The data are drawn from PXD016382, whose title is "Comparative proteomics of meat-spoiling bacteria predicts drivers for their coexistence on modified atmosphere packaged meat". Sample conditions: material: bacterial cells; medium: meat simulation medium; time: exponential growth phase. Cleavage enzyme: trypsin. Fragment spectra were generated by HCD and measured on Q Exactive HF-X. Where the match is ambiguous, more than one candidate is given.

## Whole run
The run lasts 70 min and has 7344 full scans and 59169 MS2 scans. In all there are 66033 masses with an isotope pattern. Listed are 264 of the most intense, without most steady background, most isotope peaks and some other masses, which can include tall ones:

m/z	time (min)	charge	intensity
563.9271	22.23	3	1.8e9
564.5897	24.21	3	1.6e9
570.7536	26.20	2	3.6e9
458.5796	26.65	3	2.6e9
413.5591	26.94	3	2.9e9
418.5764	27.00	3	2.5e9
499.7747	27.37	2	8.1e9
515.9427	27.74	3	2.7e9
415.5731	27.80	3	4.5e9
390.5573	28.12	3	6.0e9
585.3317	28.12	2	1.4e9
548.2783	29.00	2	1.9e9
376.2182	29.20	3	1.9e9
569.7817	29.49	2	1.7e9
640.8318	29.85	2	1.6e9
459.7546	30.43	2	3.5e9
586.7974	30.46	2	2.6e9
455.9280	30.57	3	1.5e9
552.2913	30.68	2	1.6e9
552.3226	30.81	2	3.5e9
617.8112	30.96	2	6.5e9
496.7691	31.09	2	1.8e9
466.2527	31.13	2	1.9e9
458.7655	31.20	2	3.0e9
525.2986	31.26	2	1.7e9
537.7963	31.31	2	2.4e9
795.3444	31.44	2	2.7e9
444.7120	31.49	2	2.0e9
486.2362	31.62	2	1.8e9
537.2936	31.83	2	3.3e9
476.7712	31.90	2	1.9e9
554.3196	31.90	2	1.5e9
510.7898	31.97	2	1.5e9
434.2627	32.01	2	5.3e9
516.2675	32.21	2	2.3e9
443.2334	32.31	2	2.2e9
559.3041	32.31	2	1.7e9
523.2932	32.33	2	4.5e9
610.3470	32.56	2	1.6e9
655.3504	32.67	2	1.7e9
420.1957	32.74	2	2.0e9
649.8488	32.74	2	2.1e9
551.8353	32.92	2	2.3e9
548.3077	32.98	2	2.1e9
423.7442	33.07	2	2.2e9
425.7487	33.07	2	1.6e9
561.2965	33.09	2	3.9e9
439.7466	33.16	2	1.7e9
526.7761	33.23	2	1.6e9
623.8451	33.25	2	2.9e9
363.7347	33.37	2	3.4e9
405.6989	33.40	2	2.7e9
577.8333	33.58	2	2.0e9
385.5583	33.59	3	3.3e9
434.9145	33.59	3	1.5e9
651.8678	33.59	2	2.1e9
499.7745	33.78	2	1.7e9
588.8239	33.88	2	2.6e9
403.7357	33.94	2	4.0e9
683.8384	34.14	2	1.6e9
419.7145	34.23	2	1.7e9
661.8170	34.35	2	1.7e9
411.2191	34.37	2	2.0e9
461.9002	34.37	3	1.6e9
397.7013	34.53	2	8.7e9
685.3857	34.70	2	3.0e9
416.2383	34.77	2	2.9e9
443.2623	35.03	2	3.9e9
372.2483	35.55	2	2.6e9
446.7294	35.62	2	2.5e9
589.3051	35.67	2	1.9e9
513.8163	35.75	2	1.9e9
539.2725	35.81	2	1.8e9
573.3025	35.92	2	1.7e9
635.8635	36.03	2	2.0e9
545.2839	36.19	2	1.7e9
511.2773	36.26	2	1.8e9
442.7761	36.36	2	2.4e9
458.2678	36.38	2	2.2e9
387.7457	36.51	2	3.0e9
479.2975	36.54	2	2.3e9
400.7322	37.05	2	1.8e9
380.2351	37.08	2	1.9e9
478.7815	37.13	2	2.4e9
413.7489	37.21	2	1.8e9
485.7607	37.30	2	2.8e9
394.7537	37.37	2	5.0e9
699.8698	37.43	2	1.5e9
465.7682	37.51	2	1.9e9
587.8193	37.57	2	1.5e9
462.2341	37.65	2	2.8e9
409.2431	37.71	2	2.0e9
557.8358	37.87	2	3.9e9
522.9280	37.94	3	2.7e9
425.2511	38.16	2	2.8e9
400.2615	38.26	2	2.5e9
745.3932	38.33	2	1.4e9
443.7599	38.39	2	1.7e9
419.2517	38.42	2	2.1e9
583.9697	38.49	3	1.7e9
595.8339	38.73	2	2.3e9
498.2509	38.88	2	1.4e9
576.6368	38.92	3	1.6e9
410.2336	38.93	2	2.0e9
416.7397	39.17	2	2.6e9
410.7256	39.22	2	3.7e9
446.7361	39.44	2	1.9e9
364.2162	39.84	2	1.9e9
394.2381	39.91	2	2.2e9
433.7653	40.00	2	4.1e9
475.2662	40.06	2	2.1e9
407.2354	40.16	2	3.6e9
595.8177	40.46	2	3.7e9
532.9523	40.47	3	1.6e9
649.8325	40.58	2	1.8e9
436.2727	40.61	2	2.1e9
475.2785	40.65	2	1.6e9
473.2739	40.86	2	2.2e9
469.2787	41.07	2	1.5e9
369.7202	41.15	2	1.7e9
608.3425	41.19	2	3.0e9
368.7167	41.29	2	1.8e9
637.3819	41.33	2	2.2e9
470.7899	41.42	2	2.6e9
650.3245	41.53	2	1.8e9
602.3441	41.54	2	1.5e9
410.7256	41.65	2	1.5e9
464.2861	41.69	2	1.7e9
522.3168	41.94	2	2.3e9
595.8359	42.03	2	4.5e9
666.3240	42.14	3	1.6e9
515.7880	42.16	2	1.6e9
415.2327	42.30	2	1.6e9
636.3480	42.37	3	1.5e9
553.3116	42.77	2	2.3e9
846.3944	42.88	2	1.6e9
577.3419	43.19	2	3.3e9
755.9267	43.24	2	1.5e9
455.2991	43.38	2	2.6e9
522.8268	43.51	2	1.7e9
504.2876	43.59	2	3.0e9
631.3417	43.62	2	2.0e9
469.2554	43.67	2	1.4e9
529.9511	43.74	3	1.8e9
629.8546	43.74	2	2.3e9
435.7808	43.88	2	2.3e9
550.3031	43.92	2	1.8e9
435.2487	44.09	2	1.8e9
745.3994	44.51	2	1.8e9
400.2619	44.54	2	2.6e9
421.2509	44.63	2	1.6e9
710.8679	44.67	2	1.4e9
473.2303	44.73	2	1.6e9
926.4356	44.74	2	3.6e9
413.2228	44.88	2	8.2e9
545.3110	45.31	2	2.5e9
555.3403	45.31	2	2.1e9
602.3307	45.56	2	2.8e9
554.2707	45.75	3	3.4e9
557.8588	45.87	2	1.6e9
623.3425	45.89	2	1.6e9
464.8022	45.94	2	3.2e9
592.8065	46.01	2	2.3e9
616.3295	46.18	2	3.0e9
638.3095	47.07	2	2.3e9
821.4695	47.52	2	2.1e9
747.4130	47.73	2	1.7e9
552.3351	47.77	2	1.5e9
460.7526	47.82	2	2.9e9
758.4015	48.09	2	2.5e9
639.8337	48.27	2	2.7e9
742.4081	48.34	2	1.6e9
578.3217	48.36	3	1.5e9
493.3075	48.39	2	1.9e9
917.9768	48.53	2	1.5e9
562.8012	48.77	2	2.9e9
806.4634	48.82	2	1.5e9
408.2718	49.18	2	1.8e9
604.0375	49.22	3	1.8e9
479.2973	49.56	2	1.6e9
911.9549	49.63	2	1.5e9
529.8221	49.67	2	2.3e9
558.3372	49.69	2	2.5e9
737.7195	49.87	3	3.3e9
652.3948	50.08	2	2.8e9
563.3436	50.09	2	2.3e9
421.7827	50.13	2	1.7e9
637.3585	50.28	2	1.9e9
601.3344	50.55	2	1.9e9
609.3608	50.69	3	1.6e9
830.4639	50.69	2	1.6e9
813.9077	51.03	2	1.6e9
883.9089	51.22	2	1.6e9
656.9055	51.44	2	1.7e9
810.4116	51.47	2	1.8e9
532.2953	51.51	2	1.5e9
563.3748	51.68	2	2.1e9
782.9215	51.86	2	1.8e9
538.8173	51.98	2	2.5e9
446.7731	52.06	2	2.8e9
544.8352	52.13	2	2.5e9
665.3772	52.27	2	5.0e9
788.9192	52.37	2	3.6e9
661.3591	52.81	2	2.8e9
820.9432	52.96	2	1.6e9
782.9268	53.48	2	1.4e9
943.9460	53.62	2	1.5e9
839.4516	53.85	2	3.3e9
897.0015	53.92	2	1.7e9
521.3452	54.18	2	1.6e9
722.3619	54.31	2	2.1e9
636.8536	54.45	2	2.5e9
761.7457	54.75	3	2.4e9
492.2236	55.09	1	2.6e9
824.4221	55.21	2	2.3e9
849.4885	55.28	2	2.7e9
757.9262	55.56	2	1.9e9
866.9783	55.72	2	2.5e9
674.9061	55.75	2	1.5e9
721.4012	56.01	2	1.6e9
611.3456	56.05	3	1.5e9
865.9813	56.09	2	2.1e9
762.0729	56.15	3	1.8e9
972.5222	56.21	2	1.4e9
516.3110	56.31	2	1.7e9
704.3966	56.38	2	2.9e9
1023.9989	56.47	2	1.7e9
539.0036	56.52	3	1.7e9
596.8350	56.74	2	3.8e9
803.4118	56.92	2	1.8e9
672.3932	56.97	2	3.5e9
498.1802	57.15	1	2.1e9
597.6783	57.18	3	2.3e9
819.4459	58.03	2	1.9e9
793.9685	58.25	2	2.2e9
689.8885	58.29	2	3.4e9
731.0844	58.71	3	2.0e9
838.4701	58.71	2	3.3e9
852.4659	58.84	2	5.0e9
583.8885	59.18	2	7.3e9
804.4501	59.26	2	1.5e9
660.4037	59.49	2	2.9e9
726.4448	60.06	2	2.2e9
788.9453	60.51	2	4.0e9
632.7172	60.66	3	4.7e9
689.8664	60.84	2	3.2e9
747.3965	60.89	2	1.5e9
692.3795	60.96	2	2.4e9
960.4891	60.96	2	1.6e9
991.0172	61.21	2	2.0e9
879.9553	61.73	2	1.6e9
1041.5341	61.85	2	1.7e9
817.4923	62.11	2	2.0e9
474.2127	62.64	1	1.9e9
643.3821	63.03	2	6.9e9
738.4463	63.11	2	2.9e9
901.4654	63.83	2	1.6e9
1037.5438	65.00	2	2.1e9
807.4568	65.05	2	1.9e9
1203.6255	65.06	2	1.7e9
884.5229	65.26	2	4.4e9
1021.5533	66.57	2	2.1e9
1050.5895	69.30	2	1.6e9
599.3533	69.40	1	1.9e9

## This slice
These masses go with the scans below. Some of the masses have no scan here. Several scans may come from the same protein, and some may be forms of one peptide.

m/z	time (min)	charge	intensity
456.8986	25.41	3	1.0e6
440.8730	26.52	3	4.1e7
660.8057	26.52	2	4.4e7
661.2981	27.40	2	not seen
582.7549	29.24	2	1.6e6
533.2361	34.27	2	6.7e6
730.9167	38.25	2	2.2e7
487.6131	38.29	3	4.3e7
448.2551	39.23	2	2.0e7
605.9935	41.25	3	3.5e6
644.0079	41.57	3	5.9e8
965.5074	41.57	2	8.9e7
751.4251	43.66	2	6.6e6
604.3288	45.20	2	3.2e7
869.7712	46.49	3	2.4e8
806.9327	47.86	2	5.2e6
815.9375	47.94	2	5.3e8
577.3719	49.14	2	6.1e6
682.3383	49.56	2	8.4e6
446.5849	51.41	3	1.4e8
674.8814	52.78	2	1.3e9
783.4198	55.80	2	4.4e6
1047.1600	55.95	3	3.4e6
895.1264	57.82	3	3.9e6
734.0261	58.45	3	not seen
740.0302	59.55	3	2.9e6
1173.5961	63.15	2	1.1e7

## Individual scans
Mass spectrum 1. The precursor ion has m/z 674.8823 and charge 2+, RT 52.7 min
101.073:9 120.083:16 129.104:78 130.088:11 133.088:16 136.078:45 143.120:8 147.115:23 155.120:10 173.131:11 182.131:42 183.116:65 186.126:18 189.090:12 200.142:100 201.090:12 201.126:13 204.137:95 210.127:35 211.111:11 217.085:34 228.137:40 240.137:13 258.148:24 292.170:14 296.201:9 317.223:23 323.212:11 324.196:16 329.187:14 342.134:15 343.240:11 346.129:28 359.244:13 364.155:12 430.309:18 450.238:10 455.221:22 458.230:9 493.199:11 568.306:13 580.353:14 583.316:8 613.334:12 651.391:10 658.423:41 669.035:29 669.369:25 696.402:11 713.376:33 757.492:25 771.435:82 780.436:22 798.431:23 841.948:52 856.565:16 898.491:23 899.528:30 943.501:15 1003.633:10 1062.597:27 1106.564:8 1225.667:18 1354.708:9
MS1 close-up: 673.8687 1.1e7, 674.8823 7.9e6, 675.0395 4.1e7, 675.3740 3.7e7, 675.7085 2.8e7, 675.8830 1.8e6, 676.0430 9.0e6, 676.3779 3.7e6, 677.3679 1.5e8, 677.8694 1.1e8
Fragment matches: {"y1-H2O": 129.104, "y6": 658.423, "b2": 217.085, "b3": 346.129, "y7": 757.492, "y1": 147.115, "Imm-F": 120.083, "y8": 856.565, "a2": 189.090, "y3-H2O": 343.240, "y1-NH3": 130.088, "b4": 493.199, "y9": 1003.633}
Assignment: TDEFVVPTVITK [99%]
Protein: 2,3-bisphosphoglycerate-independent phosphoglycerate mutase (pgm, A0A2X0R8V4)
Probable second peptide in the scan: QVISGIAEYYKPEDLIGK, charge 3, m/z 675.04; its peaks: y2 204.137, b2 228.137, y3 317.223, y4 430.309, y7 771.435, y8 899.528, y9 1062.597, y10 1225.667, y11 1354.708

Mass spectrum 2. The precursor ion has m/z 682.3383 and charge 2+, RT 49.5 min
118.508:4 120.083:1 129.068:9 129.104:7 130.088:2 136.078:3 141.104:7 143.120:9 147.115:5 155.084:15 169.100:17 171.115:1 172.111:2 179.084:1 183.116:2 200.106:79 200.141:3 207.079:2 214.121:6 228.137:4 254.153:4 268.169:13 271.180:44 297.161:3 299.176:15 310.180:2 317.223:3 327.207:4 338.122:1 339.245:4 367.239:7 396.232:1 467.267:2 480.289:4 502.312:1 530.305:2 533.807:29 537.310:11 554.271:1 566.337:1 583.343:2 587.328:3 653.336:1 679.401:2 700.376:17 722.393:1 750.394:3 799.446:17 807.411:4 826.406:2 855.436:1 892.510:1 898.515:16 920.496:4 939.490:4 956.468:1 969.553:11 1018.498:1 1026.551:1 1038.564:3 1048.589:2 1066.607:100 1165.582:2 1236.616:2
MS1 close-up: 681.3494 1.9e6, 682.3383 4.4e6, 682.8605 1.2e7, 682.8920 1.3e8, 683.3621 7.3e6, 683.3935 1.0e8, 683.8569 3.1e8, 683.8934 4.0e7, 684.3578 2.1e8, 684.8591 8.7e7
Fragment matches: -
Assignment: no confident match

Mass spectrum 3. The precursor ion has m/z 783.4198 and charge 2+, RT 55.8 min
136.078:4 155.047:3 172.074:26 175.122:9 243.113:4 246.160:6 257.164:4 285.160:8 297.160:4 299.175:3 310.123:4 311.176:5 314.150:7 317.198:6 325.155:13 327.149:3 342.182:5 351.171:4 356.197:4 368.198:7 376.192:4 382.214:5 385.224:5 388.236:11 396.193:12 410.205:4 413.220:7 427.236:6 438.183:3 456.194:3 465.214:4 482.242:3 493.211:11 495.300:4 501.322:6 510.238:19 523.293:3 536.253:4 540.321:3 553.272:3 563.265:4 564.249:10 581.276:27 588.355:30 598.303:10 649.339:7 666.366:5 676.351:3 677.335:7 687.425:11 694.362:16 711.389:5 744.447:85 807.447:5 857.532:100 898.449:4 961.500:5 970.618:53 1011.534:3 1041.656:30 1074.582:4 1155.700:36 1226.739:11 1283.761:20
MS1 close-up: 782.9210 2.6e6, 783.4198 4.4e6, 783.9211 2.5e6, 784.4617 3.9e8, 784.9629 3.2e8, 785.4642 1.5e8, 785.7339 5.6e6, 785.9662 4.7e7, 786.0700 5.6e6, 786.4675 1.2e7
Fragment matches: -
Assignment: not identified

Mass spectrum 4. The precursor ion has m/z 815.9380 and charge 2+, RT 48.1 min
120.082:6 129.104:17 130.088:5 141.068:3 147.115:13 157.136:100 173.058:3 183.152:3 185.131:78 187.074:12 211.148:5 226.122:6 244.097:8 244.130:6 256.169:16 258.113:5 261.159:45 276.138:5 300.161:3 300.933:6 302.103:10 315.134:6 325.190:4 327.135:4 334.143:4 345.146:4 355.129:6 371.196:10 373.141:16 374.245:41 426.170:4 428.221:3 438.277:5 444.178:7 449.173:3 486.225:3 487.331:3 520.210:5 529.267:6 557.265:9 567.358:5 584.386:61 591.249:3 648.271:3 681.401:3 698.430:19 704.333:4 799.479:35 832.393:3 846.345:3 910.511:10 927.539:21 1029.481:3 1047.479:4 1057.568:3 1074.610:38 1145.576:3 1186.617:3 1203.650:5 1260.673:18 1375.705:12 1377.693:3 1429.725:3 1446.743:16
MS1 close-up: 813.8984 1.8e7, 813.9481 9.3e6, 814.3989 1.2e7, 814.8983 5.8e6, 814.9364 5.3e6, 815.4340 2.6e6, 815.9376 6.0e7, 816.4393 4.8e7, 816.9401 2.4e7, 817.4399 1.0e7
Fragment matches: {"a2": 157.136, "b2": 185.131, "y5": 584.386, "y2": 261.159, "y3": 374.245, "y9": 1074.610, "y7": 799.479, "y8": 927.539, "y6": 698.430, "y11": 1260.673, "y1-H2O": 129.104, "y13": 1446.743, "b3": 256.169, "ADGE internal": 373.141, "y1": 147.115, "y12": 1375.705, "AD internal": 187.074, "y8-NH3": 910.511, "b4": 371.196, "DGE internal": 302.103, "b6": 557.265, "ADG internal": 244.097, "a6": 529.267, "y2-NH3": 244.130, "Imm-F": 120.082, "PI internal": 211.148, "y1-NH3": 130.088, "y10": 1203.650, "y5-NH3": 567.358, "FQ internal": 276.138, "NPIL internal": 438.277, "NPI internal": 325.190, "GEF internal": 334.143, "b7": 704.333, "y6-NH3": 681.401, "DGEF internal": 449.173, "PI-CO internal": 183.152, "y4": 487.331, "y13-NH3": 1429.725, "IAD internal": 300.161, "DG internal": 173.058, "b5": 428.221, "y10-NH3": 1186.617, "b8": 832.393, "b10-H2O": 1029.481}
Assignment: AIADGEFQTNPILNK [99%]
Protein: 2,3-bisphosphoglycerate-independent phosphoglycerate mutase (pgm, A0A2X0R8V4)

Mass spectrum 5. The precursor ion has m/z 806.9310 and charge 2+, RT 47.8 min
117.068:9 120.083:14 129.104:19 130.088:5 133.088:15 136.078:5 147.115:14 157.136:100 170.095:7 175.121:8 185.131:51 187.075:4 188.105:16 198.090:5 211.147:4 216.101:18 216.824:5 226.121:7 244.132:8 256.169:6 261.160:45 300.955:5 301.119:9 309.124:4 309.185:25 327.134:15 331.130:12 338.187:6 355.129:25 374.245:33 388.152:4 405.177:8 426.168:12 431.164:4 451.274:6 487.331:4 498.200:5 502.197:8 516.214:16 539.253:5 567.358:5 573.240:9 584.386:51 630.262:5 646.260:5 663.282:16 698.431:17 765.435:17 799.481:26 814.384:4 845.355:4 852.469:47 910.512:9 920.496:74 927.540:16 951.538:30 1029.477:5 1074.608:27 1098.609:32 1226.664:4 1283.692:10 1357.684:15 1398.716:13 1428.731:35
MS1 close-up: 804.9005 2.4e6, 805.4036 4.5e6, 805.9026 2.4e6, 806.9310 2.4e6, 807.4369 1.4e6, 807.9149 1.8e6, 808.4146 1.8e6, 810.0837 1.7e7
Compared with scan 4, the neutral mass is about 18.01 Da lighter. The peaks in common include scan 4's y2, y3, y4, y5, y6, y7, y8 and y9. Moved by the same mass: that scan's b6 to 539.253, b8 to 814.384, y12 to 1357.684, y13 to 1428.731.
Fragment matches: {"a2": 157.136, "y5": 584.386, "b2": 185.131, "y2": 261.160, "y13": 1428.731, "y3": 374.245, "y9": 1074.608, "y7": 799.481, "AD(-h2o)GE internal": 355.129, "y1-H2O": 129.104, "TN internal": 216.101, "y6": 698.431, "TN-CO internal": 188.105, "y8": 927.540, "y12": 1357.684, "Imm-F": 120.083, "y1": 147.115, "y8-NH3": 910.512, "y2-NH3": 244.132, "b3": 256.169, "b10": 1029.477, "b6": 539.253, "y1-NH3": 130.088, "y5-NH3": 567.358, "TN-H2O internal": 198.090, "PI internal": 211.147, "y4": 487.331, "D(-h2o)GEF internal": 431.164, "GE internal": 187.075, "b8": 814.384}
Assignment: AIAD(-h2o)GEFQTNPILNK [60%]; or AIADGE(-h2o)FQTNPILNK [30%]
Too few site-determining ions to place the modification firmly.
Protein: 2,3-bisphosphoglycerate-independent phosphoglycerate mutase (pgm, A0A2X0R8V4)

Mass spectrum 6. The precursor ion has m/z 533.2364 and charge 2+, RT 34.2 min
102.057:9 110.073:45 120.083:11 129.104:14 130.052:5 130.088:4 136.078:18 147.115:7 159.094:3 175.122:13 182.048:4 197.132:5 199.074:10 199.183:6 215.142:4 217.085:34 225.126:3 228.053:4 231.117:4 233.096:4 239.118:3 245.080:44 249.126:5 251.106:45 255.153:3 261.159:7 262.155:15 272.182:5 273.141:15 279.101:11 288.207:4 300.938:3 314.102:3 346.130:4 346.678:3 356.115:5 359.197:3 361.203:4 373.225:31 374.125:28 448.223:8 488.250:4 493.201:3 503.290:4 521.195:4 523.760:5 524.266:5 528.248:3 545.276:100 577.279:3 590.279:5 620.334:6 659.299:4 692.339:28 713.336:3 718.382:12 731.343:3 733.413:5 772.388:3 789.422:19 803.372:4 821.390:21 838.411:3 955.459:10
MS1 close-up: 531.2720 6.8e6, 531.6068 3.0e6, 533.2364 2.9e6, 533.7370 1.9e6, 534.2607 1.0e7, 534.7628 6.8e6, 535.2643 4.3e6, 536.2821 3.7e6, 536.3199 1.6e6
Fragment matches: {"y5": 545.276, "b2": 245.080, "a2": 217.085, "b3": 374.125, "y7": 821.390, "y5^2+": 273.141, "y2": 262.155, "y1": 175.122, "Imm-F": 120.083, "Imm-E": 102.057, "y4": 448.223, "b3-H2O": 356.115, "a3": 346.130, "b2-NH3": 228.053, "b4": 521.195, "y7-H2O": 803.372, "y5-NH3": 528.248, "a4": 493.201, "y6^2+": 346.678}
Assignment: N(deam)EEFPGESR [98%]
Protein: 2,3-bisphosphoglycerate-independent phosphoglycerate mutase (pgm, A0A2X0R8V4)

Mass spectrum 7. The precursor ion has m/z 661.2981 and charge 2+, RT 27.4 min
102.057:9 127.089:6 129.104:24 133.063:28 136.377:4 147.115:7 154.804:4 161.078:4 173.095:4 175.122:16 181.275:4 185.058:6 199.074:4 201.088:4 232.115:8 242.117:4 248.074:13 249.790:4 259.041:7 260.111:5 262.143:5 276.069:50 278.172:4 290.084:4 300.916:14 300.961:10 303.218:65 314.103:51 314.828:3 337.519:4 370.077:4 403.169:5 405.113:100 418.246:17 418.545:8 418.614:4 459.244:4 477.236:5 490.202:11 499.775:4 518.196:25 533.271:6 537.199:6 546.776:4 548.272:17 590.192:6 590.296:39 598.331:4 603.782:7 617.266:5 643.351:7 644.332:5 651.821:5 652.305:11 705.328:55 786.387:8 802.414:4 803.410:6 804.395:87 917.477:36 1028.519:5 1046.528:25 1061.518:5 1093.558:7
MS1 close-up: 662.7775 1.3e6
Fragment matches: {"b3": 405.113, "y7": 804.395, "y2": 303.218, "y6": 705.328, "b2": 276.069, "y5": 590.296, "y8": 917.477, "b4": 518.196, "y9": 1046.528, "y3": 418.246, "y1": 175.122, "a2": 248.074, "a4": 490.202, "Imm-E": 102.057, "y7-H2O": 786.387, "y10^2+": 603.782, "y4": 533.271, "C(cam)EI internal": 403.169, "b5": 617.266, "y9-H2O": 1028.519, "y8^2+": 459.244, "C(cam)E internal": 290.084}
Assignment: DC(cam)EIVDGN(deam)DKR [99%]
Protein: Zinc metalloprotease (rseP, A0A2X0S747)

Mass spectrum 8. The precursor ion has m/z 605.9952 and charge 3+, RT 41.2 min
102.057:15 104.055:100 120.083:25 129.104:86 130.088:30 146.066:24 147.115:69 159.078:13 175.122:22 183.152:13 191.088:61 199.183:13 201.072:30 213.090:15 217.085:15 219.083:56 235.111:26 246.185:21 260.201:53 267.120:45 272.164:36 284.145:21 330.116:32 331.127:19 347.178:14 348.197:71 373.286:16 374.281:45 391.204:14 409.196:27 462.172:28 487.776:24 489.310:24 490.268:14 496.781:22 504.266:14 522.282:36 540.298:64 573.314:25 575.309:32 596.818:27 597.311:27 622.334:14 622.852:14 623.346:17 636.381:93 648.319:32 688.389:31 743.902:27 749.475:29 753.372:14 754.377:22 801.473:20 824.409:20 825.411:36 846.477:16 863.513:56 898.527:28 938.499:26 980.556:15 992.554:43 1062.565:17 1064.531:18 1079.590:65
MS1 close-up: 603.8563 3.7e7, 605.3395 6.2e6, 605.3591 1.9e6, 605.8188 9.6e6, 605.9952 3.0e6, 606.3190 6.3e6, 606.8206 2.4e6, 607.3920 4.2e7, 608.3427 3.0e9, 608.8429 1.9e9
Fragment matches: {"y5": 648.319, "y14^2+": 743.902, "y10^2+": 573.314, "Imm-F": 120.083, "y1": 175.122, "a1": 102.057, "b2-H2O": 213.090, "y11^2+": 622.852}
Assignment: ETVGNAVALANKPNFDR [75%]
Protein: 2,3-bisphosphoglycerate-independent phosphoglycerate mutase (pgm, A0A2X0R8V4), if the peptide is right

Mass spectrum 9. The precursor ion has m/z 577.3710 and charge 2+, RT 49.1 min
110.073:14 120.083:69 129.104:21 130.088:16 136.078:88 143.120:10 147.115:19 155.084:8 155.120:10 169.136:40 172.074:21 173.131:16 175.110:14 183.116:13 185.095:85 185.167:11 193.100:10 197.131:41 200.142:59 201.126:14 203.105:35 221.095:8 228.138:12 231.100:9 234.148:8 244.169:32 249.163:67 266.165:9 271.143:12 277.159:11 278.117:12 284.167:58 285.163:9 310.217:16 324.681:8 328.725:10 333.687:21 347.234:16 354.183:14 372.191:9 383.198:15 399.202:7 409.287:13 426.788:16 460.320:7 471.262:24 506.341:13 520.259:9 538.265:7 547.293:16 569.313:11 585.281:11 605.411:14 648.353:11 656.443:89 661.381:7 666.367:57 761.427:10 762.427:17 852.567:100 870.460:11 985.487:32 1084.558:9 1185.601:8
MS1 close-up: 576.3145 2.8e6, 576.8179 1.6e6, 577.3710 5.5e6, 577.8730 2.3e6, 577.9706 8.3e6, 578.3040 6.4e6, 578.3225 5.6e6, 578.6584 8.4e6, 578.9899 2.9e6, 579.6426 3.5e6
Fragment matches: {"y8": 852.567, "y6": 656.443, "b2-H2O": 185.095, "b3-H2O": 284.167, "b2": 203.105, "y1-H2O": 129.104, "y1": 147.115, "y8^2+": 426.788, "y1-NH3": 130.088, "PVI internal": 310.217, "y3": 347.234, "a2": 175.110, "PVPVIV internal": 605.411, "VPVI internal": 409.287, "PVPVI internal": 506.341, "y6^2+": 328.725, "y4": 460.320}
Assignment: TTVPVPVIVTK [99%]
Protein: 2,3-bisphosphoglycerate-independent phosphoglycerate mutase (pgm, A0A2X0R8V4)

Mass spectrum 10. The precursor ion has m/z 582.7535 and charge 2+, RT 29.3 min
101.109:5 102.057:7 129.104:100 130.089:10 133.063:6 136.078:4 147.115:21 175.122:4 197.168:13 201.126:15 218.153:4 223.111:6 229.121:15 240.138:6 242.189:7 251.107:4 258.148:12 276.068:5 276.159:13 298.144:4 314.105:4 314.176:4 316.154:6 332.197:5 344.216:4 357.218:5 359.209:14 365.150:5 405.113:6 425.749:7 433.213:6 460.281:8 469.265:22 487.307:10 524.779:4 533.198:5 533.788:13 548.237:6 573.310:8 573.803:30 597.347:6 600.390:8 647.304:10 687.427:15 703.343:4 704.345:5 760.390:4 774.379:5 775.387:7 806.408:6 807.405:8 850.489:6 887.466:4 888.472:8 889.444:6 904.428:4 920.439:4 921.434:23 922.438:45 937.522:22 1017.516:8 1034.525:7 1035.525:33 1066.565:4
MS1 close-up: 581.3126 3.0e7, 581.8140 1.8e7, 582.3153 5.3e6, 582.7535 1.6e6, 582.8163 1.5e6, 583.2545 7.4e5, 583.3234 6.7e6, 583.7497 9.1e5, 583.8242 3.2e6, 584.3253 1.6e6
Compared with scan 7, this peptide measures about 157.09 Da lighter. The peaks in common include that scan's b2 and b3. Shifted by that mass: that scan's y5 to 433.213 (y4 here), y6 to 548.237 (y5 here), y7 to 647.304 (y6 here), y8 to 760.390 (y7 here), y9 to 889.444 (y8 here).
Fragment matches: {"y1-H2O": 129.104, "y1": 147.115, "y6": 647.304, "y1-NH3": 130.089, "Imm-E": 102.057, "y4": 433.213, "y8": 889.444, "y5": 548.237, "b3": 405.113, "b2": 276.068, "Imm-K": 101.109, "y7": 760.390}
Assignment: DC(cam)EIVDGNDK [90%]
Protein: Zinc metalloprotease (rseP, A0A2X0S747)
Probable second peptide in the scan: VESYSIKPSR, charge 2, m/z 583.32; its peaks: y1 175.122, b2 229.121, b3 316.154, y3 359.209, y4 487.307, y5 600.390, y6 687.427, y7 850.489, y8 937.522, y9 1066.565

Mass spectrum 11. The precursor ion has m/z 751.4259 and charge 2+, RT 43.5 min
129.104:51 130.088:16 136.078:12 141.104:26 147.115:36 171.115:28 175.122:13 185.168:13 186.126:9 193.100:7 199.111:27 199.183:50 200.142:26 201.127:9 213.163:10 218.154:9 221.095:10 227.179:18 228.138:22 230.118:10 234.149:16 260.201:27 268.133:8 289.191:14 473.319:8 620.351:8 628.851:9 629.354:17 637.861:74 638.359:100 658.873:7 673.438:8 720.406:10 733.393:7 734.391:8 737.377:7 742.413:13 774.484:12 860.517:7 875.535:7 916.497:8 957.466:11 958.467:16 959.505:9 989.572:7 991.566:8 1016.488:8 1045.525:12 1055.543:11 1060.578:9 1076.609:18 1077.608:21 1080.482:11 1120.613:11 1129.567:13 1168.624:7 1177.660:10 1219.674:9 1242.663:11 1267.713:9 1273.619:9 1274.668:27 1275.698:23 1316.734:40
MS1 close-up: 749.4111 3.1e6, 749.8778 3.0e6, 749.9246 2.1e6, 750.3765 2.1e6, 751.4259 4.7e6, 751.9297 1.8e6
Fragment matches: {"y1-H2O": 129.104, "y12": 1316.734, "y1": 147.115, "y2": 260.201, "y1-NH3": 130.088, "b10": 1129.567, "b11": 1242.663, "y10": 1120.613, "y11": 1219.674, "b9": 1016.488, "y9": 991.566, "y12^2+": 658.873, "y8": 860.517}
Assignment: K(cam)PVEMTGESLIIK [75%]; or (cam)-KPVEMTGESLIIK [15%]
Too few site-determining ions to place the modification firmly.
Protein: 2,3-bisphosphoglycerate-independent phosphoglycerate mutase (pgm, A0A2X0R8V4)

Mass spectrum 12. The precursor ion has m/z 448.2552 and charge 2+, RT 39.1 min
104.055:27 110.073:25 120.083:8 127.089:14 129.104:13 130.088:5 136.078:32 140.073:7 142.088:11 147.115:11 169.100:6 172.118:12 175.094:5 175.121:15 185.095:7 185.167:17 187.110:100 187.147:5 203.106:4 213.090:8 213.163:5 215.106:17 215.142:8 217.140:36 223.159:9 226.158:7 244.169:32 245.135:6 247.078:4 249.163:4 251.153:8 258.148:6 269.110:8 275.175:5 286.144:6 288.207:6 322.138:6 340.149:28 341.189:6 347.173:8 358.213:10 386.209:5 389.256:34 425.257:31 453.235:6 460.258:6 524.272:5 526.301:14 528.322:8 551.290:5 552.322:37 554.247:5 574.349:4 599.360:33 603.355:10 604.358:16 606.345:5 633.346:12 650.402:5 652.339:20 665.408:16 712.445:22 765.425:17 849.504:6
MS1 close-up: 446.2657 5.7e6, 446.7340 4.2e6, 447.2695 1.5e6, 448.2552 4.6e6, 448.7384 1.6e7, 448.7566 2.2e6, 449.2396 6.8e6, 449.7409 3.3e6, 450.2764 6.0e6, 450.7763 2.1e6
Fragment matches: {"y4": 552.322, "y3": 389.256, "Imm-Y": 136.078, "y5": 665.408, "y1": 175.121, "b2-H2O": 213.090, "y2": 288.207, "a2": 203.106}
Assignment: ETLYTIR [98%]
Protein: Zinc metalloprotease (rseP, A0A2X0S747)

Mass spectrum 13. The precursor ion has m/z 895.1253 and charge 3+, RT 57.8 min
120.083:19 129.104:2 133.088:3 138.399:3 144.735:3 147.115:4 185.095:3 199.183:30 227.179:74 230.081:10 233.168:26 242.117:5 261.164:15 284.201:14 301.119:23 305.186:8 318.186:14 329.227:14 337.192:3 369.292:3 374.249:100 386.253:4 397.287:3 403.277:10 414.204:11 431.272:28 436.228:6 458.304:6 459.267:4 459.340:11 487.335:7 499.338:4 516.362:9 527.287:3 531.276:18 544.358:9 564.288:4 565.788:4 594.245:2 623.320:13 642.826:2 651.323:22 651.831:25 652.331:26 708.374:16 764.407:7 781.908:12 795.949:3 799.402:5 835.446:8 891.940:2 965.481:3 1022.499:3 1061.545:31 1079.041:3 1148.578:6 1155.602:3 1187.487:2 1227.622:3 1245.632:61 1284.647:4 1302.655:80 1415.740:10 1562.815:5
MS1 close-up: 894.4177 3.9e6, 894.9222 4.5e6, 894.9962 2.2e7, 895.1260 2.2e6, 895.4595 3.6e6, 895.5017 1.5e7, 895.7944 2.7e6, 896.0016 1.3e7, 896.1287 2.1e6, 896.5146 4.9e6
Fragment matches: {"b3": 301.119, "Imm-F": 120.083, "b4": 414.204, "b2": 230.081, "y4": 458.304, "y15^2+": 799.402, "y1": 147.115, "b5": 527.287, "y11": 1155.602, "y20^2+": 1079.041, "y19^2+": 1022.499, "y18^2+": 965.481, "y17^2+": 891.940, "y1-H2O": 129.104}
Assignment: NDAIILNFANPDMVGHSGMVEPTIK [90%]
Protein: 2,3-bisphosphoglycerate-independent phosphoglycerate mutase (pgm, A0A2X0R8V4)
Probable second peptide in the scan: LIFIGPSPEAISQMGTK, charge 2, m/z 894.99; its peaks: b2 227.179, y3 305.186, b3 374.249, y4 436.228, b4 487.335, b5 544.358, y5 564.288, y6 651.323, y7 764.407, y8 835.446, y10 1061.545, y11 1148.578, y12 1245.632, y13 1302.655, y14 1415.740, y15 1562.815

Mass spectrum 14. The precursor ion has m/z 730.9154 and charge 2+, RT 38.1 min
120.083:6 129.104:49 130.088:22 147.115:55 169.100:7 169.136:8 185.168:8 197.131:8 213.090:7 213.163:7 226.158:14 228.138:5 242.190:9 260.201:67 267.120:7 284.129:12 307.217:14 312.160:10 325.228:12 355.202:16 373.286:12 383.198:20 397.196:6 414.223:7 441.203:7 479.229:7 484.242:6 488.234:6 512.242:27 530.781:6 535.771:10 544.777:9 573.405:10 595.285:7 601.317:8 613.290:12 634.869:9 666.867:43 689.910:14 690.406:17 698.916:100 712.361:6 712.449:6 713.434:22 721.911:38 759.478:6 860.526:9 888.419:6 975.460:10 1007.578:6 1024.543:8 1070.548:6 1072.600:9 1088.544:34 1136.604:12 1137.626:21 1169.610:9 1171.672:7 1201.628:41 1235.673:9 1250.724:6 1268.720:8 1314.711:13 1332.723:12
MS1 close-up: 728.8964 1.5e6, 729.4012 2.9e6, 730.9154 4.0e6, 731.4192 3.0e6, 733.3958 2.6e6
Fragment matches: {"p-CH4SO^2+": 698.916, "y2": 260.201, "y1": 147.115, "y1-H2O": 129.104, "y12^2+": 666.867, "b11": 1201.628, "p-H2O^2+": 721.911, "b10": 1088.544, "y1-NH3": 130.088, "b11-CH4SO": 1137.626, "b3-H2O": 307.217, "b2": 226.158, "b12": 1314.711, "y10": 1136.604, "y3": 373.286, "b3": 325.228, "y12": 1332.723, "b9": 975.460, "b10-H2O^2+": 535.771, "y5": 573.405, "y2-H2O": 242.190, "y12-CH4SO^2+": 634.869, "y10-CH4SO": 1072.600, "y8": 860.526, "y11": 1235.673, "b10^2+": 544.777, "b11^2+": 601.317, "b10-CH4SO": 1024.543, "PV-CO internal": 169.136, "PV internal": 197.131, "y12-CH4SO": 1268.720, "b9-H2O^2+": 479.229, "y11-CH4SO": 1171.672, "b8": 888.419, "y7": 759.478, "b9^2+": 488.234, "b12-CH4SO": 1250.724}
Assignment: KPVEM(ox)TGESLIIK [99%]
Protein: 2,3-bisphosphoglycerate-independent phosphoglycerate mutase (pgm, A0A2X0R8V4)

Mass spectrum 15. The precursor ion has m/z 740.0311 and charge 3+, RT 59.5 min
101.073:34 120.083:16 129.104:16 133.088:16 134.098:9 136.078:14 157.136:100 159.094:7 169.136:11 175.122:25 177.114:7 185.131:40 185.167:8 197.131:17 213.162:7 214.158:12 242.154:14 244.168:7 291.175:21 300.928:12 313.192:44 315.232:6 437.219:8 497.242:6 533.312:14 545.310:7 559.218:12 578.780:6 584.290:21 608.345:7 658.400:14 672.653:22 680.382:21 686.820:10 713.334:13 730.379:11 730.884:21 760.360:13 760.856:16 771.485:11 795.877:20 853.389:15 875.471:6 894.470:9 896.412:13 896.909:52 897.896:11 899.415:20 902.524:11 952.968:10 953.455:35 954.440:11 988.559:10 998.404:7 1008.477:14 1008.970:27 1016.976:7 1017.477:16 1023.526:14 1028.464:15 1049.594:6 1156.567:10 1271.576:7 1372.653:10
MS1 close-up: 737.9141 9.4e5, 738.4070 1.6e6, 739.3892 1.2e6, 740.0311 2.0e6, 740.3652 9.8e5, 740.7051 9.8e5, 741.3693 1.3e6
Fragment matches: {"a2": 157.136, "y14^2+": 896.909, "b3": 313.192, "b2": 185.131, "y15^2+": 953.455, "Imm-Q": 101.073, "y16-NH3^2+": 1008.970, "y1": 175.122, "y4": 584.290, "y12^2+": 795.877, "y6": 899.415, "Imm-F": 120.083, "y16^2+": 1017.477, "y11^2+ isotope": 760.856, "y7": 1028.464, "y13^2+": 853.389, "y16-H2O^2+": 1008.477, "IQ internal": 242.154, "y5": 713.334, "y11^2+": 760.360, "IQ-CO internal": 214.158, "y10^2+": 686.820, "y8": 1156.567, "y3": 437.219, "y9": 1271.576, "Imm-W": 159.094, "y8^2+": 578.780}
Assignment: AIQLSN(deam)AFTDKEWEFFDR [99%]
Protein: 2,3-bisphosphoglycerate-independent phosphoglycerate mutase (pgm, A0A2X0R8V4)

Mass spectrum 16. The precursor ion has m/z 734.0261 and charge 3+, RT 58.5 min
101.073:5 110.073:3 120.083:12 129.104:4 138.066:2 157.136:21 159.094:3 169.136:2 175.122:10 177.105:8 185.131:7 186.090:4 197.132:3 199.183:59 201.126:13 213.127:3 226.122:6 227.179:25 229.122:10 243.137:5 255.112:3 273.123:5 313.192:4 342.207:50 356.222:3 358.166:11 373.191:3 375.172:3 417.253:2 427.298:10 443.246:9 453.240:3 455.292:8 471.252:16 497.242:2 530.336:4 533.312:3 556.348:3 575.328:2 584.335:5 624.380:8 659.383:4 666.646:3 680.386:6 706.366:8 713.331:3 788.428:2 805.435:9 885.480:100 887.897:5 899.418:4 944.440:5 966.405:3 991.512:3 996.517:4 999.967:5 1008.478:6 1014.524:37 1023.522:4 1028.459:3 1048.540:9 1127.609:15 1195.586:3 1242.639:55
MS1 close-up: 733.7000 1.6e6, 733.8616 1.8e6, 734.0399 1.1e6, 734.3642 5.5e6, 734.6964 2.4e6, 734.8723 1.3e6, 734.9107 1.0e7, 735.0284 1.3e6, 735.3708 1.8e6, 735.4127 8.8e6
Fragment matches: {"a2": 157.136, "Imm-F": 120.083, "y1": 175.122, "b2": 185.131, "y16^2+": 1008.478, "y2-NH3": 273.123, "y16-NH3^2+": 999.967, "y15^2+": 944.440, "y14^2+": 887.897, "Imm-Q": 101.073, "y6": 899.418, "b3": 313.192, "Imm-W": 159.094, "y7": 1028.459, "y5": 713.331}
Assignment: AIQLSN(-nh3)AFTDKEWEFFDR [30%]
Protein: 2,3-bisphosphoglycerate-independent phosphoglycerate mutase (pgm, A0A2X0R8V4), if the peptide is right

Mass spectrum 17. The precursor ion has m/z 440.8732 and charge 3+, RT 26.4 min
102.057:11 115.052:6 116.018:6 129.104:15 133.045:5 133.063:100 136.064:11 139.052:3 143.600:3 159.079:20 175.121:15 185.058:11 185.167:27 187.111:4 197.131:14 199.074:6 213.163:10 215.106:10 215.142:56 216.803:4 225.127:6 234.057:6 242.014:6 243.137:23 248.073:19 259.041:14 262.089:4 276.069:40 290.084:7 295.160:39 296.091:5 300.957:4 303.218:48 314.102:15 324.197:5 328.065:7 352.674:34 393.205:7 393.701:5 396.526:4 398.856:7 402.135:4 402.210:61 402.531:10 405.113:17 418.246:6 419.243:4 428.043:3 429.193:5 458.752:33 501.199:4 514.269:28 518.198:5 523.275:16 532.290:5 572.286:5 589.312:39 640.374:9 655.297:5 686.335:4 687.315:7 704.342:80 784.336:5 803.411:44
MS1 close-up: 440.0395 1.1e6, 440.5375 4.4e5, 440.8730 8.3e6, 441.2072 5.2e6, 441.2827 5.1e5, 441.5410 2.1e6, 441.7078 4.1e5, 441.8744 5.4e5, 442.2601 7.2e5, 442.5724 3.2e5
Against scan 7, this peptide measures about 0.98 Da lighter. Recurring here: that scan's b2, b3, b4, y1, y2 and y3. Moved by the same mass, divided by the ion's charge: scan 7's y4 to 532.290, y5 to 589.312, y6 to 704.342, y7 to 803.411, y8^2+ to 458.752.
Fragment matches: {"y6": 704.342, "y7^2+": 402.210, "EI-CO internal": 215.142, "y2": 303.218, "y7": 803.411, "b2": 276.069, "y5^2+": 295.160, "y5": 589.312, "y6^2+": 352.674, "y8^2+": 458.752, "y9-H2O^2+": 514.269, "IV-CO internal": 185.167, "EI internal": 243.137, "a2": 248.073, "b3": 405.113, "y9^2+": 523.275, "y1": 175.121, "Imm-E": 102.057, "IV internal": 213.163, "VD internal": 215.106, "y10^3+": 402.531, "C(cam)E internal": 290.084, "y7-H2O^2+": 393.205, "y6-NH3": 687.315, "y3": 418.246, "EI-H2O internal": 225.127, "y5-NH3": 572.286, "Imm-C(cam)": 133.045, "y4": 532.290, "b4": 518.198, "VD-CO internal": 187.111, "y6-H2O": 686.335, "C(cam)E-CO internal": 262.089, "y2-NH3^2+": 143.600}
Assignment: DC(cam)EIVDGNDKR [99%]
Protein: Zinc metalloprotease (rseP, A0A2X0S747)

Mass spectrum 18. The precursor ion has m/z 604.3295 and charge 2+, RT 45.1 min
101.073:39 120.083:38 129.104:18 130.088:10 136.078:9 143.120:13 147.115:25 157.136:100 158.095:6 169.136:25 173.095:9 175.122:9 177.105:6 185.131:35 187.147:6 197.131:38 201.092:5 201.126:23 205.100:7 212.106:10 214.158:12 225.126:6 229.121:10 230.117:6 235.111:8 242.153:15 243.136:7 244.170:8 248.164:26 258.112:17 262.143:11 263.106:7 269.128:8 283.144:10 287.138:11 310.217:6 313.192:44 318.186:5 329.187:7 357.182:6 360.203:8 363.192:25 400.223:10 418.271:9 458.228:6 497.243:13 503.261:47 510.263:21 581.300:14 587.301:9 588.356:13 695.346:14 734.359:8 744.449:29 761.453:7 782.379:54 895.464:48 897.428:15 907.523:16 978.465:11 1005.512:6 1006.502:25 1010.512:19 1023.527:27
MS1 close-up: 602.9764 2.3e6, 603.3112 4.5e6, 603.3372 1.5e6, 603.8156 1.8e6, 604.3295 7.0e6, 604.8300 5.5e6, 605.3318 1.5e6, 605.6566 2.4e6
Fragment matches: {"a2": 157.136, "y7": 782.379, "y8": 895.464, "y9-H2O^2+": 503.261, "b3": 313.192, "Imm-Q": 101.073, "Imm-F": 120.083, "b2": 185.131, "y9": 1023.527, "y9-NH3": 1006.502, "y1": 147.115, "y3": 363.192, "LS internal": 201.126, "y4": 510.263, "y1-H2O": 129.104, "IQ internal": 242.153, "y6": 695.346, "y5": 581.300, "IQ-CO internal": 214.158, "y2": 262.143, "y1-NH3": 130.088, "QLS internal": 329.187, "y9-H2O": 1005.512}
Assignment: AIQLSNAFTDK [99%]
Protein: 2,3-bisphosphoglycerate-independent phosphoglycerate mutase (pgm, A0A2X0R8V4)

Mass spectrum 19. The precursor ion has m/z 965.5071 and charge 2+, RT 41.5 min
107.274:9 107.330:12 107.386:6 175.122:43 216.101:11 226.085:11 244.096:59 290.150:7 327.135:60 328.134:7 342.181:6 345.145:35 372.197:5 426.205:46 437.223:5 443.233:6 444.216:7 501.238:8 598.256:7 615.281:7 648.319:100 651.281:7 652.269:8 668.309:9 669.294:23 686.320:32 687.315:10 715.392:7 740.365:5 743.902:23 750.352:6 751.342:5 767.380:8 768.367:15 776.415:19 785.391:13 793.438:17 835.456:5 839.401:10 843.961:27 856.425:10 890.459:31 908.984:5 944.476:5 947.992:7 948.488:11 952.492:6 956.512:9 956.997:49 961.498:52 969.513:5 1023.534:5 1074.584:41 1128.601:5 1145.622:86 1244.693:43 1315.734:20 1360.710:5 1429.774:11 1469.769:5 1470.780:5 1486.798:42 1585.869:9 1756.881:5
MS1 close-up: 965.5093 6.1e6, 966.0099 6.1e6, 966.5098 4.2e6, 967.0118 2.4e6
Fragment matches: {"y5": 648.319, "y10": 1145.622, "b3-H2O": 327.135, "b2": 244.096, "y8": 961.498, "p-NH3^2+": 956.997, "b4-H2O": 426.205, "y11": 1244.693, "y1": 175.122, "y14": 1486.798, "y9": 1074.584, "b3": 345.145, "b7": 686.320, "y7": 890.459, "y16^2+": 843.961, "y14^2+": 743.902, "b7-NH3": 669.294, "y12": 1315.734, "y6": 776.415, "y15^2+": 793.438, "b8-NH3": 768.367, "b8": 785.391, "b2-H2O": 226.085, "y13": 1429.774, "a2": 216.101, "b9-NH3": 839.401, "b9": 856.425, "b7-H2O": 668.309, "y15": 1585.869, "b8-H2O": 767.380, "b5": 501.238, "b6": 615.281, "y2": 290.150, "b6-NH3": 598.256, "b4": 444.216, "y13^2+": 715.392, "b10-NH3": 952.492, "VGNA internal": 342.181, "y8-NH3": 944.476, "y10-NH3": 1128.601, "y14-NH3 isotope": 1470.780, "y14-NH3": 1469.769, "y16-NH3^2+": 835.456, "b10": 969.513, "b11-NH3": 1023.534, "y3": 437.223}
Assignment: NETVGNAVALANKPNFDR [99%]
Protein: 2,3-bisphosphoglycerate-independent phosphoglycerate mutase (pgm, A0A2X0R8V4)

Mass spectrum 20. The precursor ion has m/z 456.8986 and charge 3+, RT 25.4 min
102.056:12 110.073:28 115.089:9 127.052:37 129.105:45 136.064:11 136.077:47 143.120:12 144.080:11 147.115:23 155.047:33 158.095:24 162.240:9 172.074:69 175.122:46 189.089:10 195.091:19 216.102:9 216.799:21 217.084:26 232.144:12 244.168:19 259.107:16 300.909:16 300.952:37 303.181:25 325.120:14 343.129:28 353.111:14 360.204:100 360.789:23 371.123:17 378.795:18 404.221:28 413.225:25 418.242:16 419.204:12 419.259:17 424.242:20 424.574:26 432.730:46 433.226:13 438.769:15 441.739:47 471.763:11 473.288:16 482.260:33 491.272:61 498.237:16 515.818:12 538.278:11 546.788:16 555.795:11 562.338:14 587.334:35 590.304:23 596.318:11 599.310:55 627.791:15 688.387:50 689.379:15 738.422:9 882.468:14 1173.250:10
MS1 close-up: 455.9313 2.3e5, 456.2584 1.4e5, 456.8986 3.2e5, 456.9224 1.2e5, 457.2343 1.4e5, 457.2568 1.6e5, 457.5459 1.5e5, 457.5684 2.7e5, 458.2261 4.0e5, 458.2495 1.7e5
Fragment matches: {"y4": 360.204, "b2": 172.074, "y10^2+": 491.272, "y12^2+": 599.310, "y7": 688.387, "y9^2+": 441.739, "y9-H2O^2+": 432.730, "y1": 175.122, "y6": 587.334, "b2-NH3": 155.047, "y8-H2O^2+": 404.221, "Imm-H": 110.073, "SE internal": 217.084, "y8^2+": 413.225, "y3": 303.181, "y1-NH3": 158.095, "y12-H2O^2+": 590.304, "GH internal": 195.091, "b4-NH3": 371.123, "y5": 473.288, "b3": 259.107, "y11-H2O^2+": 546.788, "y9": 882.468, "y9-NH3^2+": 433.226, "y2": 232.144, "Imm-E": 102.056, "y11^2+": 555.795, "a2": 144.080, "SE-CO internal": 189.089, "TN internal": 216.102}
Assignment: GNSEVGHTNIGAGR [99%]
Protein: 2,3-bisphosphoglycerate-independent phosphoglycerate mutase (pgm, A0A2X0R8V4)

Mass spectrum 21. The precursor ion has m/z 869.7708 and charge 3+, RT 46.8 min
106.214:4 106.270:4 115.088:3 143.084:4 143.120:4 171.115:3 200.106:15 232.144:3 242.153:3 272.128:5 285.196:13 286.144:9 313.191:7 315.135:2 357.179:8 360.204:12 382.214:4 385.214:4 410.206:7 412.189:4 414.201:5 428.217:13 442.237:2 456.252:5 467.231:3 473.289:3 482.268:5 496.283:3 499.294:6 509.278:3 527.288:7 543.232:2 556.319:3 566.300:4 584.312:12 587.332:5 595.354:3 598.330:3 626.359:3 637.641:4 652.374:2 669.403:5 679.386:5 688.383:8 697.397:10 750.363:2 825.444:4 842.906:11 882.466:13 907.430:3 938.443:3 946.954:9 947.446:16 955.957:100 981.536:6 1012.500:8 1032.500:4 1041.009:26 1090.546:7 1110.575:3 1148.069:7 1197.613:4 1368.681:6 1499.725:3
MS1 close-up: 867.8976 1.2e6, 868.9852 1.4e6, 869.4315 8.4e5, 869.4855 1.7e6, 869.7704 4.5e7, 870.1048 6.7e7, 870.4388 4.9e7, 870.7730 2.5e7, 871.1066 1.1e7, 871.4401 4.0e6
Against scan 20, the neutral mass is about 1238.62 Da heavier. The peaks in common include that scan's y2, y4, y5, y6, y7 and y9.
Fragment matches: {"y19^2+": 955.957, "y21^2+": 1041.009, "y19-NH3^2+": 947.446, "b3": 200.106, "b5": 428.217, "y9": 882.466, "a4": 285.196, "y4": 360.204, "b7": 584.312, "y17^2+": 842.906, "b8": 697.397, "GLD internal": 286.144, "y19-H2O^2+": 946.954, "y20^2+": 1012.500, "AGLD internal": 357.179, "y7": 688.383, "b5-H2O": 410.206, "b6": 527.288, "y22^2+": 1090.546, "b4": 313.191, "y23^2+": 1148.069, "y14": 1368.681, "y10": 981.536, "a6": 499.294, "a8": 669.403, "DVG internal": 272.128, "b8-H2O": 679.386, "y6": 587.332, "y10-H2O^2+": 482.268, "b2": 143.084, "PEGQ internal": 412.189, "y21-NH3^2+": 1032.500, "y8": 825.444, "b7-H2O": 566.300, "GL-CO internal": 143.120, "GLDV internal": 385.214, "y12": 1197.613, "y2": 232.144, "a7": 556.319, "y15": 1499.725, "y18^2+": 907.430, "a2": 115.088, "AGL internal": 242.153, "GL internal": 171.115, "b6-H2O": 509.278, "y5": 473.289, "y11": 1110.575, "PEGQM internal": 543.232, "y15^2+": 750.363, "EGQ internal": 315.135}
Assignment: AAGLDVGLPEGQMGNSEVGHTNIGAGR [99%]
Protein: 2,3-bisphosphoglycerate-independent phosphoglycerate mutase (pgm, A0A2X0R8V4)

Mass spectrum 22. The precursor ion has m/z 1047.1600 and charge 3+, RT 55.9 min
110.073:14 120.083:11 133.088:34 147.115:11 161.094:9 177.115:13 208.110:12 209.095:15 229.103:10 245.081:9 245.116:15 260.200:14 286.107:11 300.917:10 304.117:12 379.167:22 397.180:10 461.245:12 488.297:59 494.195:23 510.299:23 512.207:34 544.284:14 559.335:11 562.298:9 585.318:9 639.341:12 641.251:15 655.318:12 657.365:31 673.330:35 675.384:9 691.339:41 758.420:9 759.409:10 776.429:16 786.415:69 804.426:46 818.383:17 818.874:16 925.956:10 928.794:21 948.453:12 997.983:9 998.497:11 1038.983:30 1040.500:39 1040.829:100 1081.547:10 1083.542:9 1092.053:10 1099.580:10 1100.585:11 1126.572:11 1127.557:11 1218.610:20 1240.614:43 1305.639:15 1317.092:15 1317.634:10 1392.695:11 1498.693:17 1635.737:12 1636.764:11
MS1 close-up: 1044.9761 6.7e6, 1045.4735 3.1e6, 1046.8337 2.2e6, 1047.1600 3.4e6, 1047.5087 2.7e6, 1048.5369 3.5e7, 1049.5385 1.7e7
Fragment matches: {"p-H2O^3+": 1040.829, "y4": 488.297, "y23^2+": 1240.614, "b5-H2O": 512.207, "y15^2+": 818.383, "y14": 1498.693, "b6-H2O": 641.251, "b25-H2O^2+": 1317.092, "b2-H2O": 209.095, "Imm-H": 110.073, "y2": 260.200, "y17^2+": 948.453, "STD internal": 304.117, "y15": 1635.737, "y5": 559.335, "y1": 147.115, "y21^2+": 1126.572, "STD-H2O internal": 286.107, "Imm-F": 120.083, "b4-H2O": 397.180, "PMSAVV internal": 585.318, "y18^2+": 997.983}
Assignment: Q(deam)PSTDEPMSAVVFIHGYNGSENSMAPMIK at M+1 [70%]; or QPSTDEPMSAVVFIHGYNGSENSMAPMIK at M+2 [15%]
Either deamidation, or the instrument picked a heavier isotope.
Protein: Putative lipase/esterase (BTBSAS_150013, A0A2X0QFF0)

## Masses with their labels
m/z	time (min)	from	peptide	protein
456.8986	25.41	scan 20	GNSEVGHTNIGAGR	pgm
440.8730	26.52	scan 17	DC(cam)EIVDGNDKR	rseP
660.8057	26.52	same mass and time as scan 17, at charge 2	DC(cam)EIVDGNDKR	rseP
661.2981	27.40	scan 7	DC(cam)EIVDGN(deam)DKR	rseP
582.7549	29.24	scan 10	DC(cam)EIVDGNDK	rseP
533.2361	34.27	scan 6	N(deam)EEFPGESR	pgm
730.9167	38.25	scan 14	KPVEM(ox)TGESLIIK	pgm
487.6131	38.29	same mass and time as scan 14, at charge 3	KPVEM(ox)TGESLIIK	pgm
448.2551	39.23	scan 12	ETLYTIR	rseP
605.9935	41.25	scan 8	ETVGNAVALANKPNFDR (uncertain)	pgm, if the peptide is right
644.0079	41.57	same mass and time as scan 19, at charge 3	NETVGNAVALANKPNFDR	pgm
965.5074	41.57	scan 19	NETVGNAVALANKPNFDR	pgm
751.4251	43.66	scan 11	K(cam)PVEMTGESLIIK (site uncertain)	pgm
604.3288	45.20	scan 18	AIQLSNAFTDK	pgm
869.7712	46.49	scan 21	AAGLDVGLPEGQMGNSEVGHTNIGAGR	pgm
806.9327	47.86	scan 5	AIAD(-h2o)GEFQTNPILNK (site uncertain)	pgm
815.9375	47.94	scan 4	AIADGEFQTNPILNK	pgm
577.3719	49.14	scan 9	TTVPVPVIVTK	pgm
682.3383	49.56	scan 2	no label	-
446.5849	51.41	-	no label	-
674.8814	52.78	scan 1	TDEFVVPTVITK	pgm
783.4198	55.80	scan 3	no label	-
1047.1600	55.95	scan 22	Q(deam)PSTDEPMSAVVFIHGYNGSENSMAPMIK at M+1 (uncertain)	Putative lipase/esterase (A0A2X0QFF0)
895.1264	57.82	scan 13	NDAIILNFANPDMVGHSGMVEPTIK	pgm
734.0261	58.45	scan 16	AIQLSN(-nh3)AFTDKEWEFFDR (only a guess)	pgm, if the peptide is right
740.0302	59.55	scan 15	AIQLSN(deam)AFTDKEWEFFDR	pgm
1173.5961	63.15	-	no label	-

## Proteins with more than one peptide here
- Scans 1, 4, 5, 6, 9, 11, 13, 14, 15, 18, 19, 20 and 21: 11 peptides of 2,3-bisphosphoglycerate-independent phosphoglycerate mutase (pgm, A0A2X0R8V4). These scans cover residues 18-35, 47-73, 85-99, 229-240, 264-281, 347-355, 390-414, 461-471 and 497-509 of its 509 residues. Scans 8 and 16 may belong here too.
- Scans 7, 10, 12 and 17: 3 peptides of Zinc metalloprotease (rseP, A0A2X0S747). These scans cover residues 51-57 and 143-153 of its 422 residues.